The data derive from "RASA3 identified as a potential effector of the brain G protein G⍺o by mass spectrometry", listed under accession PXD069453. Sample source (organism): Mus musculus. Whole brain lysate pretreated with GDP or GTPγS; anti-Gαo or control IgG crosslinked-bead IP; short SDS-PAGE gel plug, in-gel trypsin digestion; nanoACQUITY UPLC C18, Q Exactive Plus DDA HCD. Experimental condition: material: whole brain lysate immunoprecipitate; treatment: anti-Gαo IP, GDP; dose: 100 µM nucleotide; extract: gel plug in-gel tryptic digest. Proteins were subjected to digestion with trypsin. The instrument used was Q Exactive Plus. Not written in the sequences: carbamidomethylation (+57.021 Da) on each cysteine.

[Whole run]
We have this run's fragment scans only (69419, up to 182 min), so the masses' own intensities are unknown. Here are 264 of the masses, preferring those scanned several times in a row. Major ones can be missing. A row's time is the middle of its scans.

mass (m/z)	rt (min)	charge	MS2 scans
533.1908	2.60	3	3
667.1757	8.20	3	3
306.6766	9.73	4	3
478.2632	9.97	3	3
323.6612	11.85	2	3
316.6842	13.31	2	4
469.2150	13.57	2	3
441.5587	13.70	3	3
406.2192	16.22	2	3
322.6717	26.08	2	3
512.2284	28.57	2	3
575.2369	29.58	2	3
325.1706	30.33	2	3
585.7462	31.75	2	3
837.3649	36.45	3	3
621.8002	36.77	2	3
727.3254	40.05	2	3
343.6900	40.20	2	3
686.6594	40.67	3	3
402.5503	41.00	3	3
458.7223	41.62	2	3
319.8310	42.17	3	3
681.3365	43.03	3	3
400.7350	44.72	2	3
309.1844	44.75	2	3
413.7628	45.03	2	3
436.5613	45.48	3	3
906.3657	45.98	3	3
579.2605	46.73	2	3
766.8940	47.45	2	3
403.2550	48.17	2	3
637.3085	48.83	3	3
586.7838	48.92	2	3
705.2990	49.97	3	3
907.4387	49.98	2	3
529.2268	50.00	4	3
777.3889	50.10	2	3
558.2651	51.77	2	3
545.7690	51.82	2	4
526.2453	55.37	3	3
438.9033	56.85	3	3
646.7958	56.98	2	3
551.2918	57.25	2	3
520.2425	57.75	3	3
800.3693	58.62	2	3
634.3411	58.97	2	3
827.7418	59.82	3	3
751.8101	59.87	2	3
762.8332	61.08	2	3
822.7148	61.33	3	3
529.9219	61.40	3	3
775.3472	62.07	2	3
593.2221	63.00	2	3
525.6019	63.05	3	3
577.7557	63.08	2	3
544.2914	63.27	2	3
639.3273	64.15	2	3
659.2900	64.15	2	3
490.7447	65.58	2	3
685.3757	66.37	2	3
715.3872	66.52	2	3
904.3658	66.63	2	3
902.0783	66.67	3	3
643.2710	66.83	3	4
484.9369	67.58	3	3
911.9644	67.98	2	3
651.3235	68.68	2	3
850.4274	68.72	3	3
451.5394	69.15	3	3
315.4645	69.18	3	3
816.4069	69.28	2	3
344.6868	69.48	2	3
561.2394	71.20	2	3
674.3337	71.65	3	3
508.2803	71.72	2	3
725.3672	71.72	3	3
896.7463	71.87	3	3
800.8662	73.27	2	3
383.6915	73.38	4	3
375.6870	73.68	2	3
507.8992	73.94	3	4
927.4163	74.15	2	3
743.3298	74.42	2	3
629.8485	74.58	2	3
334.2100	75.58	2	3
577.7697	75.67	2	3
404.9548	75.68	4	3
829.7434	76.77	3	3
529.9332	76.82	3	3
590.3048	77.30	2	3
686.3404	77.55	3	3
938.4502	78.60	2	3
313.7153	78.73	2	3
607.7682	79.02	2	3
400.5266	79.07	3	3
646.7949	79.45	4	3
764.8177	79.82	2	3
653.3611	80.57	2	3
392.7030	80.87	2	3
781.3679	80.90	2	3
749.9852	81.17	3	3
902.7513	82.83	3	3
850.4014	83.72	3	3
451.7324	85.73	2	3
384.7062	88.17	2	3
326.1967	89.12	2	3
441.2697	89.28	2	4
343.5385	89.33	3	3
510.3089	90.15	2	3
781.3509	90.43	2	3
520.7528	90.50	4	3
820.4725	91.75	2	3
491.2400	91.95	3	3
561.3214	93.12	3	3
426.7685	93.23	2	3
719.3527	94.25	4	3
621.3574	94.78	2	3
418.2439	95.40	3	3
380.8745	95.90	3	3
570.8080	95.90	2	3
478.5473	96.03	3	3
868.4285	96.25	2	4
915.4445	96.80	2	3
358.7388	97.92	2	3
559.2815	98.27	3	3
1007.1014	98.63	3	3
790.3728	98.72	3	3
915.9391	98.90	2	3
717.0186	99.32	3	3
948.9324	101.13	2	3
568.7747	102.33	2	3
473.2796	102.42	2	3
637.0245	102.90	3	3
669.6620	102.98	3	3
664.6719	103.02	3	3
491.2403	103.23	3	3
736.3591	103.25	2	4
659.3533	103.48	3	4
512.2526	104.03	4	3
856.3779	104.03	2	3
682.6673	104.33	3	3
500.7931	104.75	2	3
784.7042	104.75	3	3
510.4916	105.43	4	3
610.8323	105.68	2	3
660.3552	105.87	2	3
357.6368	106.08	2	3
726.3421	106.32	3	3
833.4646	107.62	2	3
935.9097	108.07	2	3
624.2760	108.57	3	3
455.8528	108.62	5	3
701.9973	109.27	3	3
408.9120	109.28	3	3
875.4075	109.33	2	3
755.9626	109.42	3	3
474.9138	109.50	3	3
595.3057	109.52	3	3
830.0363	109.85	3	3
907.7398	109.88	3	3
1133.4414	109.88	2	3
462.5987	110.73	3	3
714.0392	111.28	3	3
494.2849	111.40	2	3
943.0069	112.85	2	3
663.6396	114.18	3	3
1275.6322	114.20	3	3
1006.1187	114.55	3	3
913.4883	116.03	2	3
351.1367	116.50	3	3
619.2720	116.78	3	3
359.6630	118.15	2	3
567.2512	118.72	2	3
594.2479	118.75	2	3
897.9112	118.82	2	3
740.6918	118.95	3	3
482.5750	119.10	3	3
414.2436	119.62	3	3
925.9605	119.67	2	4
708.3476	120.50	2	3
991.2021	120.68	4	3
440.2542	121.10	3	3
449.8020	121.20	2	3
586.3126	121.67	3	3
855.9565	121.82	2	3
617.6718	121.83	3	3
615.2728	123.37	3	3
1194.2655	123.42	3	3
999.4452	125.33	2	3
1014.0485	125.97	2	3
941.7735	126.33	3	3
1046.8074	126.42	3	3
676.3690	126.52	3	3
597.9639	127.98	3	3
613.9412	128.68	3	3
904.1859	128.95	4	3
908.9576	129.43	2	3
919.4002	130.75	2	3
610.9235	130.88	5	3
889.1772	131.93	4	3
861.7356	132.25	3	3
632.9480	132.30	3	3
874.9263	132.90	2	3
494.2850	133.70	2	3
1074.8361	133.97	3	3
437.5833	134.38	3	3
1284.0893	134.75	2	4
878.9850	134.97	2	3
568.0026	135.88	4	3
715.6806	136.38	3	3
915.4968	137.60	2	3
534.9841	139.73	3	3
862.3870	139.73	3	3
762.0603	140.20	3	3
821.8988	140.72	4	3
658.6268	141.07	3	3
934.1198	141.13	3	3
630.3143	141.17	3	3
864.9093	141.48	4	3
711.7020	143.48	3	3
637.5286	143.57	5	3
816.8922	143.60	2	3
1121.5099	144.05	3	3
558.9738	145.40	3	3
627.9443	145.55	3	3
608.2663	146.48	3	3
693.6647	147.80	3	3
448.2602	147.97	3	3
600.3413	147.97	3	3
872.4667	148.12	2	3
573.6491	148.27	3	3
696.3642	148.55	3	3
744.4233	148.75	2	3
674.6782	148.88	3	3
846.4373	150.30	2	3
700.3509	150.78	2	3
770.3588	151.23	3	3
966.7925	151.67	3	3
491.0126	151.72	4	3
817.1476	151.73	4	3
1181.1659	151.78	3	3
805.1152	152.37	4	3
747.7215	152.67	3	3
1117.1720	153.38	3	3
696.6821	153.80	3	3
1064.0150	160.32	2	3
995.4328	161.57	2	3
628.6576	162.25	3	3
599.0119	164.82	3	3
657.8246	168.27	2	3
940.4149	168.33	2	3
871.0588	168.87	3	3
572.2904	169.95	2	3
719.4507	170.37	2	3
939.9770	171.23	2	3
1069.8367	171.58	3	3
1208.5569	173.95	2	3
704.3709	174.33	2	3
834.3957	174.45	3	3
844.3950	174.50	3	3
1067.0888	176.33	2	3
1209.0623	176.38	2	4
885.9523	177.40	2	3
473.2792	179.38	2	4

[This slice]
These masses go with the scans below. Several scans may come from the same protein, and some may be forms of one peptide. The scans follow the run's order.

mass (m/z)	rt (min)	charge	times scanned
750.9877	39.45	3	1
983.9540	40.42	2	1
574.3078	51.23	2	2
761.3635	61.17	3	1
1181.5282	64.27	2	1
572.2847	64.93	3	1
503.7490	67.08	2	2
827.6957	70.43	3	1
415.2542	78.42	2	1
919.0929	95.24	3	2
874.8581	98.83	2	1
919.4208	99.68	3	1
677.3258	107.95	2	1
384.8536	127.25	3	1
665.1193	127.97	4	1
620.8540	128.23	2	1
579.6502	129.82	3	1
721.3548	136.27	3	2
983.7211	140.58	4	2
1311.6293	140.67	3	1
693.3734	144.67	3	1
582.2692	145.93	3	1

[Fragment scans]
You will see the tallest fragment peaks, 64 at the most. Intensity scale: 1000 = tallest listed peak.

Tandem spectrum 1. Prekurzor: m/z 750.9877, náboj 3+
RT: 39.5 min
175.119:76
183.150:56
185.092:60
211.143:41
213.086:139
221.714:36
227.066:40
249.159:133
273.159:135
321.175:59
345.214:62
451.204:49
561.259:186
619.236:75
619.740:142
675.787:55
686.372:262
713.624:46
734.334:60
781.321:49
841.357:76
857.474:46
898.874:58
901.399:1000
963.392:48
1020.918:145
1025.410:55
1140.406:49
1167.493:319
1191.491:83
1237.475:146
Assignment: IPDEN(deam)GHDRAEDPQDEQER [90%]
Labelled peaks: 175.119 [y1], 561.259 [y4], 901.399 [y7], 451.204 [y7++], 841.357 [y14++], 898.874 [y15++], 963.392 [y16++], 1020.918 [y17++], 211.143 [b2], 675.787 [b12++], 183.150 [a2], 185.092 [internal PD-CO], 213.086 [internal PD]

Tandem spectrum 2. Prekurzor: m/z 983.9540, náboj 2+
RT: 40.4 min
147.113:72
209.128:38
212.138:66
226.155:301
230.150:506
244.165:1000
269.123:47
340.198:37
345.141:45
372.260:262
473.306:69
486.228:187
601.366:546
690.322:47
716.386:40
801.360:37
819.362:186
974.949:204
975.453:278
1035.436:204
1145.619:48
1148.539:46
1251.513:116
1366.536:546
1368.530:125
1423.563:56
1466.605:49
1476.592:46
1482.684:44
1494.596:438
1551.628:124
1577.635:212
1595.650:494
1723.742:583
Assignment: ERAEGFESESEDGATKPK [95%]
Labelled peaks: 147.113 [y1], 244.165 [y2], 372.260 [y3], 473.306 [y4], 601.366 [y6], 716.386 [y7], 1148.539 [y11], 486.228 [b4], 690.322 [b6], 819.362 [b7], 1035.436 [b9], 1251.513 [b11], 1366.536 [b12], 1423.563 [b13], 1494.596 [b14], 1595.650 [b15], 1723.742 [b16], 226.155 [y2-H2O], 269.123 [b2-NH3], 801.360 [b7-H2O], 1476.592 [b14-H2O], 1577.635 [b15-H2O], 1466.605 [a14], 974.949 [prec-H2O++], 212.138 [internal TK-H2O], 230.150 [internal TK], 345.141 [internal DGAT], 975.453 [prec-H2O++ iso1]

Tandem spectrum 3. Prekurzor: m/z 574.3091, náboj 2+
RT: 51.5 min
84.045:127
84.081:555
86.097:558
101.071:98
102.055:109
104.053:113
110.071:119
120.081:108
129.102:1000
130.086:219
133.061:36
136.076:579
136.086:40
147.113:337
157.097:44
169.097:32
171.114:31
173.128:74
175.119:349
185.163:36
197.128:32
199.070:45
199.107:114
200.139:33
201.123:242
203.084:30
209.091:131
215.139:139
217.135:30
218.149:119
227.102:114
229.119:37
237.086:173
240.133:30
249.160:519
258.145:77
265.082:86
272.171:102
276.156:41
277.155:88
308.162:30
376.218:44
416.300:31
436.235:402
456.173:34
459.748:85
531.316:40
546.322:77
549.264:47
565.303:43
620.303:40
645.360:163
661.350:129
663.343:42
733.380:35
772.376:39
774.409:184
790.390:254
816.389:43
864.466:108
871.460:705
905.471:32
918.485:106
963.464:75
Assignment: YLPENDLKR [99%]
Labelled peaks: 175.119 [y1], 416.300 [y3], 531.316 [y4], 645.360 [y5], 774.409 [y6], 871.460 [y7], 436.235 [y7++], 277.155 [b2], 249.160 [a2], 565.303 [prec-H2O++], 456.173 [internal PEND], 84.045 [immonium E-H2O], 84.081 [immonium K-NH3], 86.097 [immonium L/I], 102.055 [immonium E], 136.076 [immonium Y]

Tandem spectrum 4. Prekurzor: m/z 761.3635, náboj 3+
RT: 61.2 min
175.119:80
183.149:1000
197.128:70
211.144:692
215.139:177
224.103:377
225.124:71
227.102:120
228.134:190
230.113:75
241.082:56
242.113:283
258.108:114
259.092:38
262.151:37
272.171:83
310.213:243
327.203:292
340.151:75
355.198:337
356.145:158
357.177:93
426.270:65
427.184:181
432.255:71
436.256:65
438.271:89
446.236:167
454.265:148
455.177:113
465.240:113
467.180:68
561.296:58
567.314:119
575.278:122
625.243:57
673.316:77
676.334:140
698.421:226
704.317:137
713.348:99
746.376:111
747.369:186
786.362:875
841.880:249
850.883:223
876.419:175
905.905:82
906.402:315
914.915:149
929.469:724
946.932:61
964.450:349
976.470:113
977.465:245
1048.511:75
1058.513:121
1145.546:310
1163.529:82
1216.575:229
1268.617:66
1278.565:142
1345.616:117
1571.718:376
Assignment: GSPIVQEPEEASEPKEESSPR [99%]
Labelled peaks: 175.119 [y1], 272.171 [y2], 446.236 [y4], 575.278 [y5], 704.317 [y6], 929.469 [y8], 465.240 [y8++], 1058.513 [y9], 1145.546 [y10], 1216.575 [y11], 1345.616 [y12], 673.316 [y12++], 1571.718 [y14], 786.362 [y14++], 850.883 [y15++], 914.915 [y16++], 964.450 [y17++], 713.348 [y19+++], 242.113 [b3], 355.198 [b4], 454.265 [b5], 841.880 [y15-H2O++], 905.905 [y16-H2O++], 906.402 [y16-NH3++], 224.103 [b3-H2O], 436.256 [b5-H2O], 327.203 [a4], 426.270 [a5], 183.149 [internal PI-CO], 211.144 [internal PI], 227.102 [internal EP], 228.134 [internal VQ], 230.113 [internal QE-CO], 241.082 [internal EE-H2O], 258.108 [internal QE], 259.092 [internal EE], 310.213 [internal PIV], 356.145 [internal EPE], 357.177 [internal VQE], 427.184 [internal PEEA], 438.271 [internal PIVQ], 567.314 [internal PIVQE]

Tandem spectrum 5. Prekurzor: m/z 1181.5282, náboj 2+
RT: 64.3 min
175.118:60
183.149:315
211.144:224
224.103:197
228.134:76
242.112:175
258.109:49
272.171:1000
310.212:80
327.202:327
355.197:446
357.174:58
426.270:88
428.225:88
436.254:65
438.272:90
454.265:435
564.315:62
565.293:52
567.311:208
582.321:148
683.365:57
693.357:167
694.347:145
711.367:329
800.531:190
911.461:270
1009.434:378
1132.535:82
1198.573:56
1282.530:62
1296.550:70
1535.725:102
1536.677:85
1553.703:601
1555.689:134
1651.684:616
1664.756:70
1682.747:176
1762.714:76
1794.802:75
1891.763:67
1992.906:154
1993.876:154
Against scan 4, this peptide measures about 79.97 Da heavier. Shared peaks include that scan's b3, b4, b5, y1 and y2. Shifted by that mass: that scan's y8 to 1009.434, y11 to 1296.550, y14 to 1651.684.
Assignment: GSPIVQEPEEASEPKEESS(ph)PR [95%]
Labelled peaks: 175.118 [y1], 272.171 [y2], 1009.434 [y8], 1296.550 [y11], 1651.684 [y14], 242.112 [b3], 355.197 [b4], 454.265 [b5], 582.321 [b6], 711.367 [b7], 428.225 [y4-H3PO4], 911.461 [y8-H3PO4], 1198.573 [y11-H3PO4], 1553.703 [y14-H3PO4], 1682.747 [y15-H3PO4], 1762.714 [y15-H2O], 1891.763 [y16-NH3], 224.103 [b3-H2O], 436.254 [b5-H2O], 564.315 [b6-H2O], 565.293 [b6-NH3], 693.357 [b7-H2O], 694.347 [b7-NH3], 1992.906 [b19-H3PO4], 327.202 [a4], 426.270 [a5], 1132.535 [prec-H3PO4++], 183.149 [internal PI-CO], 211.144 [internal PI], 228.134 [internal VQ], 258.109 [internal QE], 310.212 [internal PIV], 357.174 [internal VQE], 438.272 [internal PIVQ], 567.311 [internal PIVQE]

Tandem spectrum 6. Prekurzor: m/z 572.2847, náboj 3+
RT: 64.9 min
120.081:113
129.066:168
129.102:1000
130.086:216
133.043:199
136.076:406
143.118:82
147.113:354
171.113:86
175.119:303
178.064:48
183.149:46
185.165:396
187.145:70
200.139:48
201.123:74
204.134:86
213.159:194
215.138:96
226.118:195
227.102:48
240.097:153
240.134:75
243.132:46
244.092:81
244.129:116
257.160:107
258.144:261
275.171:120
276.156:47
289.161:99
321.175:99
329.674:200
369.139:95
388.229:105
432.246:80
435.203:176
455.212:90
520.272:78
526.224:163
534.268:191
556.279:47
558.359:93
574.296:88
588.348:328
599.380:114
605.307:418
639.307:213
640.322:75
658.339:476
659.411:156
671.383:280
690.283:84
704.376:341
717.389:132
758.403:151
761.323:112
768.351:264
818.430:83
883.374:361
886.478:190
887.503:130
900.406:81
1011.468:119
Assignment: (pyro)-QREELEDKVAVCQK [99%]
Labelled peaks: 147.113 [y1], 275.171 [y2], 435.203 [y3], 534.268 [y4], 605.307 [y5], 704.376 [y6], 526.224 [b4], 639.307 [b5], 768.351 [b6], 883.374 [b7], 1011.468 [b8], 129.102 [y1-H2O], 130.086 [y1-NH3], 257.160 [y2-H2O], 258.144 [y2-NH3], 133.043 [immonium C(cam)]

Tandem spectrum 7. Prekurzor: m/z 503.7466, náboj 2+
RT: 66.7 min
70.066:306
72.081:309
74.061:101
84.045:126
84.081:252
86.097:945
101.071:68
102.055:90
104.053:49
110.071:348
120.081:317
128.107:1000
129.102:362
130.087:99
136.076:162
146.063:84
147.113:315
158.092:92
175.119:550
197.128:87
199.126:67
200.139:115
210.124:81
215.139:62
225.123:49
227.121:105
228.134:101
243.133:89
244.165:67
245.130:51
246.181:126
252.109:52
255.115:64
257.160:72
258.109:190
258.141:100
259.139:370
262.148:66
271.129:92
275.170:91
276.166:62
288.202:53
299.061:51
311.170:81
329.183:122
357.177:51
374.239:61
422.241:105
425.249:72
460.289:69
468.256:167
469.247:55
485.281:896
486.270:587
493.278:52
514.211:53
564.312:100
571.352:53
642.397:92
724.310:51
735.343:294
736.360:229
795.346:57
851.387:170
Assignment: (ac)-LDGDAAFQK [85%]
Labelled peaks: 147.113 [y1], 275.170 [y2], 422.241 [y3], 493.278 [y4], 564.312 [y5], 736.360 [y7], 851.387 [y8], 271.129 [b2], 514.211 [b5], 129.102 [y1-H2O], 130.087 [y1-NH3], 257.160 [y2-H2O], 258.141 [y2-NH3], 128.107 [a1], 243.133 [a2], 258.109 [internal DAA], 84.045 [immonium Q-NH3], 84.081 [immonium K-NH3], 86.097 [immonium L/I], 101.071 [immonium Q], 120.081 [immonium F]

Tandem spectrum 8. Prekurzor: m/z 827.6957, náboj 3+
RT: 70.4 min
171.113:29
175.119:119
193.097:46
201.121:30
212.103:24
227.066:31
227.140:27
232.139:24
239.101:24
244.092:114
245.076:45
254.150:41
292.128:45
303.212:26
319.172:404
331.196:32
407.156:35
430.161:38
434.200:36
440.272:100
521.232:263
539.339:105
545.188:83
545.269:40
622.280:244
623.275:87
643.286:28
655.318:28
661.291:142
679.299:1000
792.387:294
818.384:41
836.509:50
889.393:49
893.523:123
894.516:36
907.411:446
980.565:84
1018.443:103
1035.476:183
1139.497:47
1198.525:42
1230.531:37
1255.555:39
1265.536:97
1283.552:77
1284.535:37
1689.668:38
Assignment: IGTAGYSSGSSGGGSGYQDLGTSDSGR [99%]
Labelled peaks: 175.119 [y1], 232.139 [y2], 319.172 [y3], 434.200 [y4], 521.232 [y5], 622.280 [y6], 679.299 [y7], 792.387 [y8], 907.411 [y9], 1035.476 [y10], 1198.525 [y11], 1255.555 [y12], 171.113 [b2], 1139.497 [b14], 1283.552 [b16], 661.291 [y7-H2O], 889.393 [y9-H2O], 1018.443 [y10-NH3], 254.150 [b3-H2O], 545.269 [b6-H2O], 1265.536 [b16-H2O], 244.092 [internal QD], 292.128 [internal YQ], 407.156 [internal YQD]

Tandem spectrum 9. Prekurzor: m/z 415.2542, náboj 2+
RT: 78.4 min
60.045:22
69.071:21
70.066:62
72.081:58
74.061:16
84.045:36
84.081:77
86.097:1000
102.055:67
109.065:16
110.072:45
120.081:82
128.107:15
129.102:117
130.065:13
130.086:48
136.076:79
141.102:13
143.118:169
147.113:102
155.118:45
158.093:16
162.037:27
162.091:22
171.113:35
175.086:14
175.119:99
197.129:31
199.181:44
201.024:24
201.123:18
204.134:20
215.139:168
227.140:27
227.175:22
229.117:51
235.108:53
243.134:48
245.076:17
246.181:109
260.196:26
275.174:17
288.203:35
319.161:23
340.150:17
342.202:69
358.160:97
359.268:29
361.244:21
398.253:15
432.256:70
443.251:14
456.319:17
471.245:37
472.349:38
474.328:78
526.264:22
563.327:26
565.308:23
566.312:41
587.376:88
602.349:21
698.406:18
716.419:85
Assignment: LEDLIVK [90%]
Labelled peaks: 147.113 [y1], 246.181 [y2], 359.268 [y3], 472.349 [y4], 587.376 [y5], 716.419 [y6], 243.134 [b2], 358.160 [b3], 471.245 [b4], 129.102 [y1-H2O], 130.086 [y1-NH3], 698.406 [y6-H2O], 340.150 [b3-H2O], 215.139 [a2], 443.251 [a4], 199.181 [internal LI-CO], 201.123 [internal DL-CO], 227.175 [internal LI], 229.117 [internal DL], 245.076 [internal ED], 342.202 [internal DLI], 72.081 [immonium V], 84.045 [immonium E-H2O], 84.081 [immonium K-NH3], 86.097 [immonium L/I], 102.055 [immonium E]

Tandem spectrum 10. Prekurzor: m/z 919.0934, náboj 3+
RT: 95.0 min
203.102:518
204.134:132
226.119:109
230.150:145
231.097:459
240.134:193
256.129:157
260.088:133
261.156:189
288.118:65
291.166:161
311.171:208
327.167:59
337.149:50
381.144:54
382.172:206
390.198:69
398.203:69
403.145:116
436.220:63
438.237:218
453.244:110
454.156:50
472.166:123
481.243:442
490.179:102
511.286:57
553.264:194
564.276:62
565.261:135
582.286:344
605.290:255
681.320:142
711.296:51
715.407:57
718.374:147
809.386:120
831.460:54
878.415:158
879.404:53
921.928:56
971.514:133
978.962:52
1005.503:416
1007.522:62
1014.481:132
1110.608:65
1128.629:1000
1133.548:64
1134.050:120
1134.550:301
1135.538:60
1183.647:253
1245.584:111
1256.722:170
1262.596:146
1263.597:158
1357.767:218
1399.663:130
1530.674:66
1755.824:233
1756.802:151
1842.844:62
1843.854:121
Assignment: TEGDSPAAALSPQMHQEPVQQDFSGK [99%]
Labelled peaks: 204.134 [y2], 291.166 [y3], 438.237 [y4], 553.264 [y5], 681.320 [y6], 809.386 [y7], 1005.503 [y9], 1134.550 [y10], 1262.596 [y11], 1399.663 [y12], 1755.824 [y15], 878.415 [y15++], 1842.844 [y16], 921.928 [y16++], 1133.548 [y21++], 231.097 [b2], 288.118 [b3], 403.145 [b4], 490.179 [b5], 1245.584 [y11-NH3], 472.166 [b5-H2O], 711.296 [b8-H2O], 203.102 [a2], 226.119 [internal PQ], 240.134 [internal PAA], 256.129 [internal SPA], 260.088 [internal GDS], 311.171 [internal PAAA], 327.167 [internal SPAA], 453.244 [internal PVQQ], 511.286 [internal PAAALS], 1134.050 [y21++ iso1], 1263.597 [y11 iso1], 1843.854 [y16 iso1]

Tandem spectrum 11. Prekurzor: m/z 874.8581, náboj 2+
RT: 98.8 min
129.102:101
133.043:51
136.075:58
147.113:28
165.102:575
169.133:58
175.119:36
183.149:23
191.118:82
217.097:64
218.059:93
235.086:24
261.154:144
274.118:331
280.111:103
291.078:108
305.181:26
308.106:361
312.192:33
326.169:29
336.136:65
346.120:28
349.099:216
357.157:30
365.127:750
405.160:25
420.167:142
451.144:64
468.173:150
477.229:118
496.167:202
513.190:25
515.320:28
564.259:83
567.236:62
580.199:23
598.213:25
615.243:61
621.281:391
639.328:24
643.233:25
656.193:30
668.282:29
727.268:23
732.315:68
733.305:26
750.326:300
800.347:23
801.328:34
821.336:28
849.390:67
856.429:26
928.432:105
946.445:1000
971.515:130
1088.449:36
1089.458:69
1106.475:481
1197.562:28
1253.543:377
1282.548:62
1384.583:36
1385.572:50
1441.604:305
Assignment: FCGMFCPVEGSSENK [99%]
Labelled peaks: 147.113 [y1], 261.154 [y2], 477.229 [y4], 564.259 [y5], 621.281 [y6], 750.326 [y7], 849.390 [y8], 946.445 [y9], 1106.475 [y10], 1253.543 [y11], 1384.583 [y12], 1441.604 [y13], 801.328 [y14++], 308.106 [b2], 365.127 [b3], 496.167 [b4], 643.233 [b5], 129.102 [y1-H2O], 732.315 [y7-H2O], 928.432 [y9-H2O], 280.111 [a2], 468.173 [a4], 615.243 [a5], 218.059 [internal CG], 326.169 [internal PVE], 336.136 [internal GMF], 349.099 [internal CGM], 357.157 [internal CPV], 405.160 [internal FCP], 133.043 [immonium C(cam)]

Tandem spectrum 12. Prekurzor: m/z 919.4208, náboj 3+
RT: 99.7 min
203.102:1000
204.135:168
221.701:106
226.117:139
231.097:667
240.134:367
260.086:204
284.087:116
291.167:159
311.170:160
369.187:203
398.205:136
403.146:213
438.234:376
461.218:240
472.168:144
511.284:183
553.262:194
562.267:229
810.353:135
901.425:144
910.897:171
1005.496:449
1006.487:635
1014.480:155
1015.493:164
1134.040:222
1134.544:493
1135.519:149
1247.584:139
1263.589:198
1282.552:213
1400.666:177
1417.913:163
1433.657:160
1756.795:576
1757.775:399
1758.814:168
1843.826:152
Assignment: TEGDSPAAALSPQMHQEPVQ(deam)QDFSGK [45%] or TEGDSPAAALSPQMHQEPVQQ(deam)DFSGK [40%] or TEGDSPAAALSPQMHQ(deam)EPVQQDFSGK [10%]
The fragments leave the site open.
Labelled peaks under the best match: 204.135 [y2], 291.167 [y3], 438.234 [y4], 553.262 [y5], 810.353 [y7], 1006.487 [y9], 1135.519 [y10], 1263.589 [y11], 1756.795 [y15], 1843.826 [y16], 1014.480 [y18++], 1134.040 [y21++], 231.097 [b2], 403.146 [b4], 472.168 [b5-H2O], 203.102 [a2], 226.117 [internal PQ], 240.134 [internal PAA], 260.086 [internal GDS], 311.170 [internal PAAA], 511.284 [internal PAAALS], 1134.544 [y21++ iso1]

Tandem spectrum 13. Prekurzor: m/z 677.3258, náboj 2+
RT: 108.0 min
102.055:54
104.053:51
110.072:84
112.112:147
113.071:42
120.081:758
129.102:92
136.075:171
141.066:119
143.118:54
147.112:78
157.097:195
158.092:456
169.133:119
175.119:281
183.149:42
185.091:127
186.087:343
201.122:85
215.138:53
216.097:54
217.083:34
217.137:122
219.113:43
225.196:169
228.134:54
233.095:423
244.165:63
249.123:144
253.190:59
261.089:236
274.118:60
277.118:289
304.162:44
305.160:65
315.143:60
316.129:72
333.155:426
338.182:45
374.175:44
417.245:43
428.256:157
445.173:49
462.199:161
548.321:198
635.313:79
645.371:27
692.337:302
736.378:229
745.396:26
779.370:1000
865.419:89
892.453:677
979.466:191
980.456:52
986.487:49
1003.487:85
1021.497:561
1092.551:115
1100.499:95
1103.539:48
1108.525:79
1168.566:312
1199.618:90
Assignment: NAFEISGSMIER [99%]
Labelled peaks: 175.119 [y1], 304.162 [y2], 417.245 [y3], 635.313 [y5], 692.337 [y6], 779.370 [y7], 892.453 [y8], 1021.497 [y9], 1168.566 [y10], 186.087 [b2], 333.155 [b3], 462.199 [b4], 1003.487 [y9-H2O], 315.143 [b3-H2O], 316.129 [b3-NH3], 445.173 [b4-NH3], 158.092 [a2], 305.160 [a3], 201.122 [internal IS], 219.113 [internal AF], 249.123 [internal FE-CO], 277.118 [internal FE], 374.175 [internal MIE], 102.055 [immonium E], 104.053 [immonium M], 120.081 [immonium F]

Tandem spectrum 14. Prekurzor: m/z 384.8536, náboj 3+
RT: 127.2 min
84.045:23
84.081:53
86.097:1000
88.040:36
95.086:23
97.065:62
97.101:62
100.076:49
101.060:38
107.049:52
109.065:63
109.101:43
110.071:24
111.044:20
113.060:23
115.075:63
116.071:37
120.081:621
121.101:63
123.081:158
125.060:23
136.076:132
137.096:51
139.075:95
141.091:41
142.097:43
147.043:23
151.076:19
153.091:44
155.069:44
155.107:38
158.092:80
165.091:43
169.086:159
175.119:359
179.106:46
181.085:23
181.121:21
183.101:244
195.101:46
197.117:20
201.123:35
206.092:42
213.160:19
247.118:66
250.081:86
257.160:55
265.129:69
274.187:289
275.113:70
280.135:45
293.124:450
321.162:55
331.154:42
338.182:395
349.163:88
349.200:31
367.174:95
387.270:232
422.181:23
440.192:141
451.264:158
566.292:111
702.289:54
Assignment: (+26)-EHFFDLYR [75%]
Labelled peaks: 175.119 [y1], 338.182 [y2], 451.264 [y3], 566.292 [y4], 293.124 [b2], 440.192 [b3], 702.289 [b5], 158.092 [y1-NH3], 275.113 [b2-H2O], 422.181 [b3-H2O], 265.129 [a2], 84.045 [immonium E-H2O], 86.097 [immonium L/I], 88.040 [immonium D], 110.071 [immonium H], 120.081 [immonium F], 136.076 [immonium Y]

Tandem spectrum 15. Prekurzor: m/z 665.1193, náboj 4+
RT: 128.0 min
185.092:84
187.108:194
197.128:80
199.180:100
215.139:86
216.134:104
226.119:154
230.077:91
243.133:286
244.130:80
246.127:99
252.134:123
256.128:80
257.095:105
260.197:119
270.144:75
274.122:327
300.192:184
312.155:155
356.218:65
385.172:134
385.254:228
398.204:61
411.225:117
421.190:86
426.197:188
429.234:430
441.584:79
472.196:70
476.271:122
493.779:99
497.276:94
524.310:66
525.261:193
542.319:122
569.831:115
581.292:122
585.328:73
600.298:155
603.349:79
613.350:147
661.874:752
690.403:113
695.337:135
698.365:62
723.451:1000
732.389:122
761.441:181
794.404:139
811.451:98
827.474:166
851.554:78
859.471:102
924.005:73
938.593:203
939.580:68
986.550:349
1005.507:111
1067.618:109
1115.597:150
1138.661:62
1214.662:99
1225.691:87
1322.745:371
Assignment: SVIEIPTAPVDNVPSAESKPQIPIR [99%]
Labelled peaks: 385.254 [y3], 723.451 [y6], 851.554 [y7], 1067.618 [y9], 1138.661 [y10], 569.831 [y10++], 1225.691 [y11], 613.350 [y11++], 1322.745 [y12], 661.874 [y12++], 441.584 [y12+++], 924.005 [y17++], 187.108 [b2], 300.192 [b3], 429.234 [b4], 542.319 [b5], 811.451 [b8], 411.225 [b4-H2O], 524.310 [b5-H2O], 185.092 [internal PS], 197.128 [internal PV], 215.139 [internal IE-CO], 216.134 [internal SK], 226.119 [internal PQ], 230.077 [internal DN], 243.133 [internal IE], 252.134 [internal PTA-H2O], 256.128 [internal PSA], 270.144 [internal PTA], 312.155 [internal PVD], 356.218 [internal IEI], 385.172 [internal PSAE], 398.204 [internal NVPS], 426.197 [internal PVDN], 581.292 [internal PTAPVD], 600.298 [internal PSAESK]

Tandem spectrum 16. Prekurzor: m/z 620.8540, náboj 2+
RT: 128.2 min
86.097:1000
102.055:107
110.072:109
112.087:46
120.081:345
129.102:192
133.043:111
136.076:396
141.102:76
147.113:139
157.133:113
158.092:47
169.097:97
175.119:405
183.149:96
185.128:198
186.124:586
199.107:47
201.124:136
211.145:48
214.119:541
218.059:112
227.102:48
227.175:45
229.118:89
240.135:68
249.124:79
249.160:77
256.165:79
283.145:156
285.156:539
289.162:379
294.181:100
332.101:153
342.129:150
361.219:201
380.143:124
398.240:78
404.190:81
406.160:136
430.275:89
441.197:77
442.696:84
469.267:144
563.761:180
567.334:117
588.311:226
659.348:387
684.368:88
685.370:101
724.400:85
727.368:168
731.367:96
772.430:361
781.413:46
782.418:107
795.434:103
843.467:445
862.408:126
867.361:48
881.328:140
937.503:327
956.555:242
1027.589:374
Assignment: NVALALAALDGGR [99%]
Labelled peaks: 175.119 [y1], 289.162 [y3], 404.190 [y4], 588.311 [y6], 659.348 [y7], 772.430 [y8], 843.467 [y9], 956.555 [y10], 1027.589 [y11], 214.119 [b2], 285.156 [b3], 398.240 [b4], 158.092 [y1-NH3], 186.124 [a2], 157.133 [internal AL-CO], 185.128 [internal AL], 201.124 [internal LD-CO], 229.118 [internal LD], 256.165 [internal ALA], 86.097 [immonium L/I], 112.087 [immonium R-NH3]

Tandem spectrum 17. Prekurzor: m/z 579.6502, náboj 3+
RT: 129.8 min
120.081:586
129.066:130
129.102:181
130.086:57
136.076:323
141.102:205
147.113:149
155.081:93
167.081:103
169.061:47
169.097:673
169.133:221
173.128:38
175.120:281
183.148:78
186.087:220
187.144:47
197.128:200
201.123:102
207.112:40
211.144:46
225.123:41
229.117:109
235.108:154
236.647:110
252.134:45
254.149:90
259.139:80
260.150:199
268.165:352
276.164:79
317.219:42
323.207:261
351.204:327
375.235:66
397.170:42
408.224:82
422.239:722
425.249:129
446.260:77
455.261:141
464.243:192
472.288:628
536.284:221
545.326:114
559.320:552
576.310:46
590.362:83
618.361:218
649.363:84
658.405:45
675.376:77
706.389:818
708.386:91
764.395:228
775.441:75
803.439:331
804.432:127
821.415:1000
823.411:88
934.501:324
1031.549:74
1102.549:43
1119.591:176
Assignment: PAVPGPVGQLDFSPVTR [99%]
Labelled peaks: 175.120 [y1], 276.164 [y2], 375.235 [y3], 472.288 [y4], 236.647 [y4++], 559.320 [y5], 706.389 [y6], 821.415 [y7], 934.501 [y8], 169.097 [b2], 268.165 [b3], 422.239 [b5], 618.361 [b7], 675.376 [b8], 803.439 [b9], 1031.549 [b11], 259.139 [y2-NH3], 455.261 [y4-NH3], 1102.549 [y10-NH3], 141.102 [a2], 590.362 [a7], 775.441 [a9], 155.081 [internal PG], 169.133 [internal VP-CO], 173.128 [internal VT-CO], 186.087 [internal GQ], 197.128 [internal VP], 201.123 [internal VT], 207.112 [internal FS-CO], 229.117 [internal LD], 235.108 [internal FS], 252.134 [internal PGP], 254.149 [internal VPG], 351.204 [internal VPGP], 408.224 [internal PGPVG], 536.284 [internal PGPVGQ], 120.081 [immonium F]

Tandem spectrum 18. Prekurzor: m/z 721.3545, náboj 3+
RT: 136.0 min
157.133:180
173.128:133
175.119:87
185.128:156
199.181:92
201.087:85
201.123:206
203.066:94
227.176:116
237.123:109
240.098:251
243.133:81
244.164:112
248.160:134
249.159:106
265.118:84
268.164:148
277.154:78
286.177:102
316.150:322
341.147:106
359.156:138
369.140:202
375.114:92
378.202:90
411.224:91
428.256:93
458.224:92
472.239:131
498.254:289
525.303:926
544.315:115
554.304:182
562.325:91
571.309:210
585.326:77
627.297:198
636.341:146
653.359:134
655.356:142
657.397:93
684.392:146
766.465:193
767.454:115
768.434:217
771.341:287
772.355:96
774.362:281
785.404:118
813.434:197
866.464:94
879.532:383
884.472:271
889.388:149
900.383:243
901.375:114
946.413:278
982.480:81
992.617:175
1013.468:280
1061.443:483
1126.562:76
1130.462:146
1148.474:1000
Assignment: not identified

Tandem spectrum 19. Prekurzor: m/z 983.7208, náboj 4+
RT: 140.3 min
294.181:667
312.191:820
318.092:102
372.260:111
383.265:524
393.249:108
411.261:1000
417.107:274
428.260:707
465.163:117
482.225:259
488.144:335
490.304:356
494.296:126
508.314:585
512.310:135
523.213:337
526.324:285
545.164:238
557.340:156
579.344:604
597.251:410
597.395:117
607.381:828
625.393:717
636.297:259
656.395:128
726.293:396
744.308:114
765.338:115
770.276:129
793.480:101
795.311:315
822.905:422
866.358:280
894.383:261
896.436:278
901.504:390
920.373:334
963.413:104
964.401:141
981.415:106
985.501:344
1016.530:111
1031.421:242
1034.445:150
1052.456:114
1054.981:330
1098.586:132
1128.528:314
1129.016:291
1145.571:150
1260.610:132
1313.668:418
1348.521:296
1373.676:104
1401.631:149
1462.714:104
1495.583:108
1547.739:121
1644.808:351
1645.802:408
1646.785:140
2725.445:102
Assignment: TLPTLVPAPPSAEDESAFSDDFPSSLDEDSKEGGAKPK [90%]
Labelled peaks: 372.260 [y3], 557.340 [y6], 901.504 [y9], 1016.530 [y10], 1145.571 [y11], 1260.610 [y12], 1373.676 [y13], 1547.739 [y15], 1644.808 [y16], 822.905 [y16++], 896.436 [y17++], 636.297 [y18+++], 1054.981 [y20++], 1128.528 [y21++], 312.191 [b3], 526.324 [b5], 625.393 [b6], 793.480 [b8], 294.181 [b3-H2O], 508.314 [b5-H2O], 607.381 [b6-H2O], 597.395 [a6], 318.092 [internal SDD], 411.261 [internal PTLV], 465.163 [internal FSDD], 482.225 [internal PPSAE], 579.344 [internal PTLVPA], 597.251 [internal PPSAED], 1645.802 [y16 iso1]

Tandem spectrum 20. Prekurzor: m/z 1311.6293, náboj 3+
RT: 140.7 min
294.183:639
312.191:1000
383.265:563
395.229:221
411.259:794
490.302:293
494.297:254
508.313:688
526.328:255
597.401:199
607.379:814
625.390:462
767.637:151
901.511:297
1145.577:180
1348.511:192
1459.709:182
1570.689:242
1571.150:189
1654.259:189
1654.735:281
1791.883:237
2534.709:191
Assignment: TLPTLVPAPPSAEDESAFSDDFPSSLDEDSKEGGAKPK selected as M+1 [60%]
Labelled peaks: 901.511 [y9], 1145.577 [y11], 1791.883 [y17], 1654.259 [y32++], 312.191 [b3], 526.328 [b5], 625.390 [b6], 294.183 [b3-H2O], 395.229 [b4-H2O], 508.313 [b5-H2O], 607.379 [b6-H2O], 597.401 [a6], 411.259 [internal PTLV]

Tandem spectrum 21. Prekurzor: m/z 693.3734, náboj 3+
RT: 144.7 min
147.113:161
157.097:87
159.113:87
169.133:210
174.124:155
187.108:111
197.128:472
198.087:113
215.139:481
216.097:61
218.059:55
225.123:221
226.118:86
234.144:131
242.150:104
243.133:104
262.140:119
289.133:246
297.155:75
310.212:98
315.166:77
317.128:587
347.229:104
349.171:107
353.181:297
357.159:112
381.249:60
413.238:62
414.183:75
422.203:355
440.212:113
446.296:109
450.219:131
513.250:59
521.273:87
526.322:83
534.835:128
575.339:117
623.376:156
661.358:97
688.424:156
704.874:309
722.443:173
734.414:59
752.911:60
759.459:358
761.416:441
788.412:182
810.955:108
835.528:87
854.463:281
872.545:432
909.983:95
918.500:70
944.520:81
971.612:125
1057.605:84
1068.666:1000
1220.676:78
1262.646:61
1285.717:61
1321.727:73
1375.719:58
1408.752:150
Assignment: ELQSVLSTYLRPLQTSDK [99%]
Labelled peaks: 147.113 [y1], 262.140 [y2], 349.171 [y3], 450.219 [y4], 788.412 [y7], 944.520 [y8], 1057.605 [y9], 1220.676 [y10], 1321.727 [y11], 661.358 [y11++], 1408.752 [y12], 704.874 [y12++], 761.416 [y13++], 810.955 [y14++], 854.463 [y15++], 918.500 [y16++], 243.133 [b2], 752.911 [y13-NH3++], 909.983 [y16-NH3++], 225.123 [b2-H2O], 353.181 [b3-H2O], 440.212 [b4-H2O], 215.139 [a2], 297.155 [internal QSV-H2O], 315.166 [internal QSV]

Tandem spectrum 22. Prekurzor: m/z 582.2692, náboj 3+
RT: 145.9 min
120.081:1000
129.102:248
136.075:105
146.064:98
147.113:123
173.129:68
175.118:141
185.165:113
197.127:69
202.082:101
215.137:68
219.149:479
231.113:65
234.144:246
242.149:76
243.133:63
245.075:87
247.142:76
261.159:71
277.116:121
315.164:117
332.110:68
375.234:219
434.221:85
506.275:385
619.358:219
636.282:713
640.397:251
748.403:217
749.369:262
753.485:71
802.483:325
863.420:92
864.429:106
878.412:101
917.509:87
Assignment: NSIEFFEEISDEASK [99%]
Labelled peaks: 147.113 [y1], 234.144 [y2], 434.221 [y4], 636.282 [y6], 749.369 [y7], 878.412 [y8], 202.082 [b2], 315.164 [b3], 129.102 [y1-H2O], 215.137 [internal IE-CO], 243.133 [internal IE], 245.075 [internal DE], 277.116 [internal EF], 332.110 [internal SDE], 120.081 [immonium F]
Likely also present: KLVLGELQDELMTVR, charge 3, m/z 581.99; its peaks: 175.118 [y1], 375.234 [y3], 506.275 [y4], 619.358 [y5], 640.397 [b6], 748.403 [y6], 753.485 [b7]

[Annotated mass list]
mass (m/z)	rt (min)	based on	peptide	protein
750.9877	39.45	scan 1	IPDEN(deam)GHDRAEDPQDEQER	Ank2
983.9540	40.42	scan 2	ERAEGFESESEDGATKPK	Ank2
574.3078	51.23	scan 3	YLPENDLKR	Ppp6c
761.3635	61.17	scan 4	GSPIVQEPEEASEPKEESSPR	Ank2
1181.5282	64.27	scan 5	GSPIVQEPEEASEPKEESS(ph)PR	Ank2
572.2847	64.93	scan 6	(pyro)-QREELEDKVAVCQK	Lzts3
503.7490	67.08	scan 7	(ac)-LDGDAAFQK	Ank2
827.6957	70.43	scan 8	IGTAGYSSGSSGGGSGYQDLGTSDSGR	Lzts3
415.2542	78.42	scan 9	LEDLIVK	Acat1
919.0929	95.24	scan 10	TEGDSPAAALSPQMHQEPVQQDFSGK	Ank2
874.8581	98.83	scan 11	FCGMFCPVEGSSENK	Dpysl2
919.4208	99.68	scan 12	TEGDSPAAALSPQMHQEPVQ(deam)QDFSGK (site uncertain)	Ank2
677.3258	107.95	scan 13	NAFEISGSMIER	Arhgef7
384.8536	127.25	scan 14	(+26)-EHFFDLYR (uncertain)	Ank2, if the peptide is right
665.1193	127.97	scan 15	SVIEIPTAPVDNVPSAESKPQIPIR	Ank2
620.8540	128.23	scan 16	NVALALAALDGGR	Lpcat4
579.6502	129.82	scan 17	PAVPGPVGQLDFSPVTR	Ank2
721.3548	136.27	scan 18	unassigned	-
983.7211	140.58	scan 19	TLPTLVPAPPSAEDESAFSDDFPSSLDEDSKEGGAKPK	Ank2
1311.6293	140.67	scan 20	TLPTLVPAPPSAEDESAFSDDFPSSLDEDSKEGGAKPK selected as M+1 (uncertain)	Ank2, if the peptide is right
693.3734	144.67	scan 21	ELQSVLSTYLRPLQTSDK	Arhgef7
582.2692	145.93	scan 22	NSIEFFEEISDEASK	Ank2

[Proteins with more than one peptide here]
- Scans 1, 2, 4, 5, 7, 10, 12, 15, 17, 19 and 22: 9 peptides of Ankyrin-2 (Ank2, Q8C8R3). These scans cover residues 3200-3216, 3236-3298, 3372-3389, 3426-3440, 3503-3521, 3682-3707, 3763-3783 and 3803-3811 of its 3898 residues. Scans 14 and 20 may belong here too.
- Scans 6 and 8: 2 peptides of Leucine zipper putative tumor suppressor 3 (Lzts3, A2AHG0). These scans cover residues 281-307 and 440-453 of its 700 residues.
- Scans 13 and 21: 2 peptides of Rho guanine nucleotide exchange factor 7 (Arhgef7, Q9ES28). These scans cover residues 268-285 and 523-534 of its 862 residues.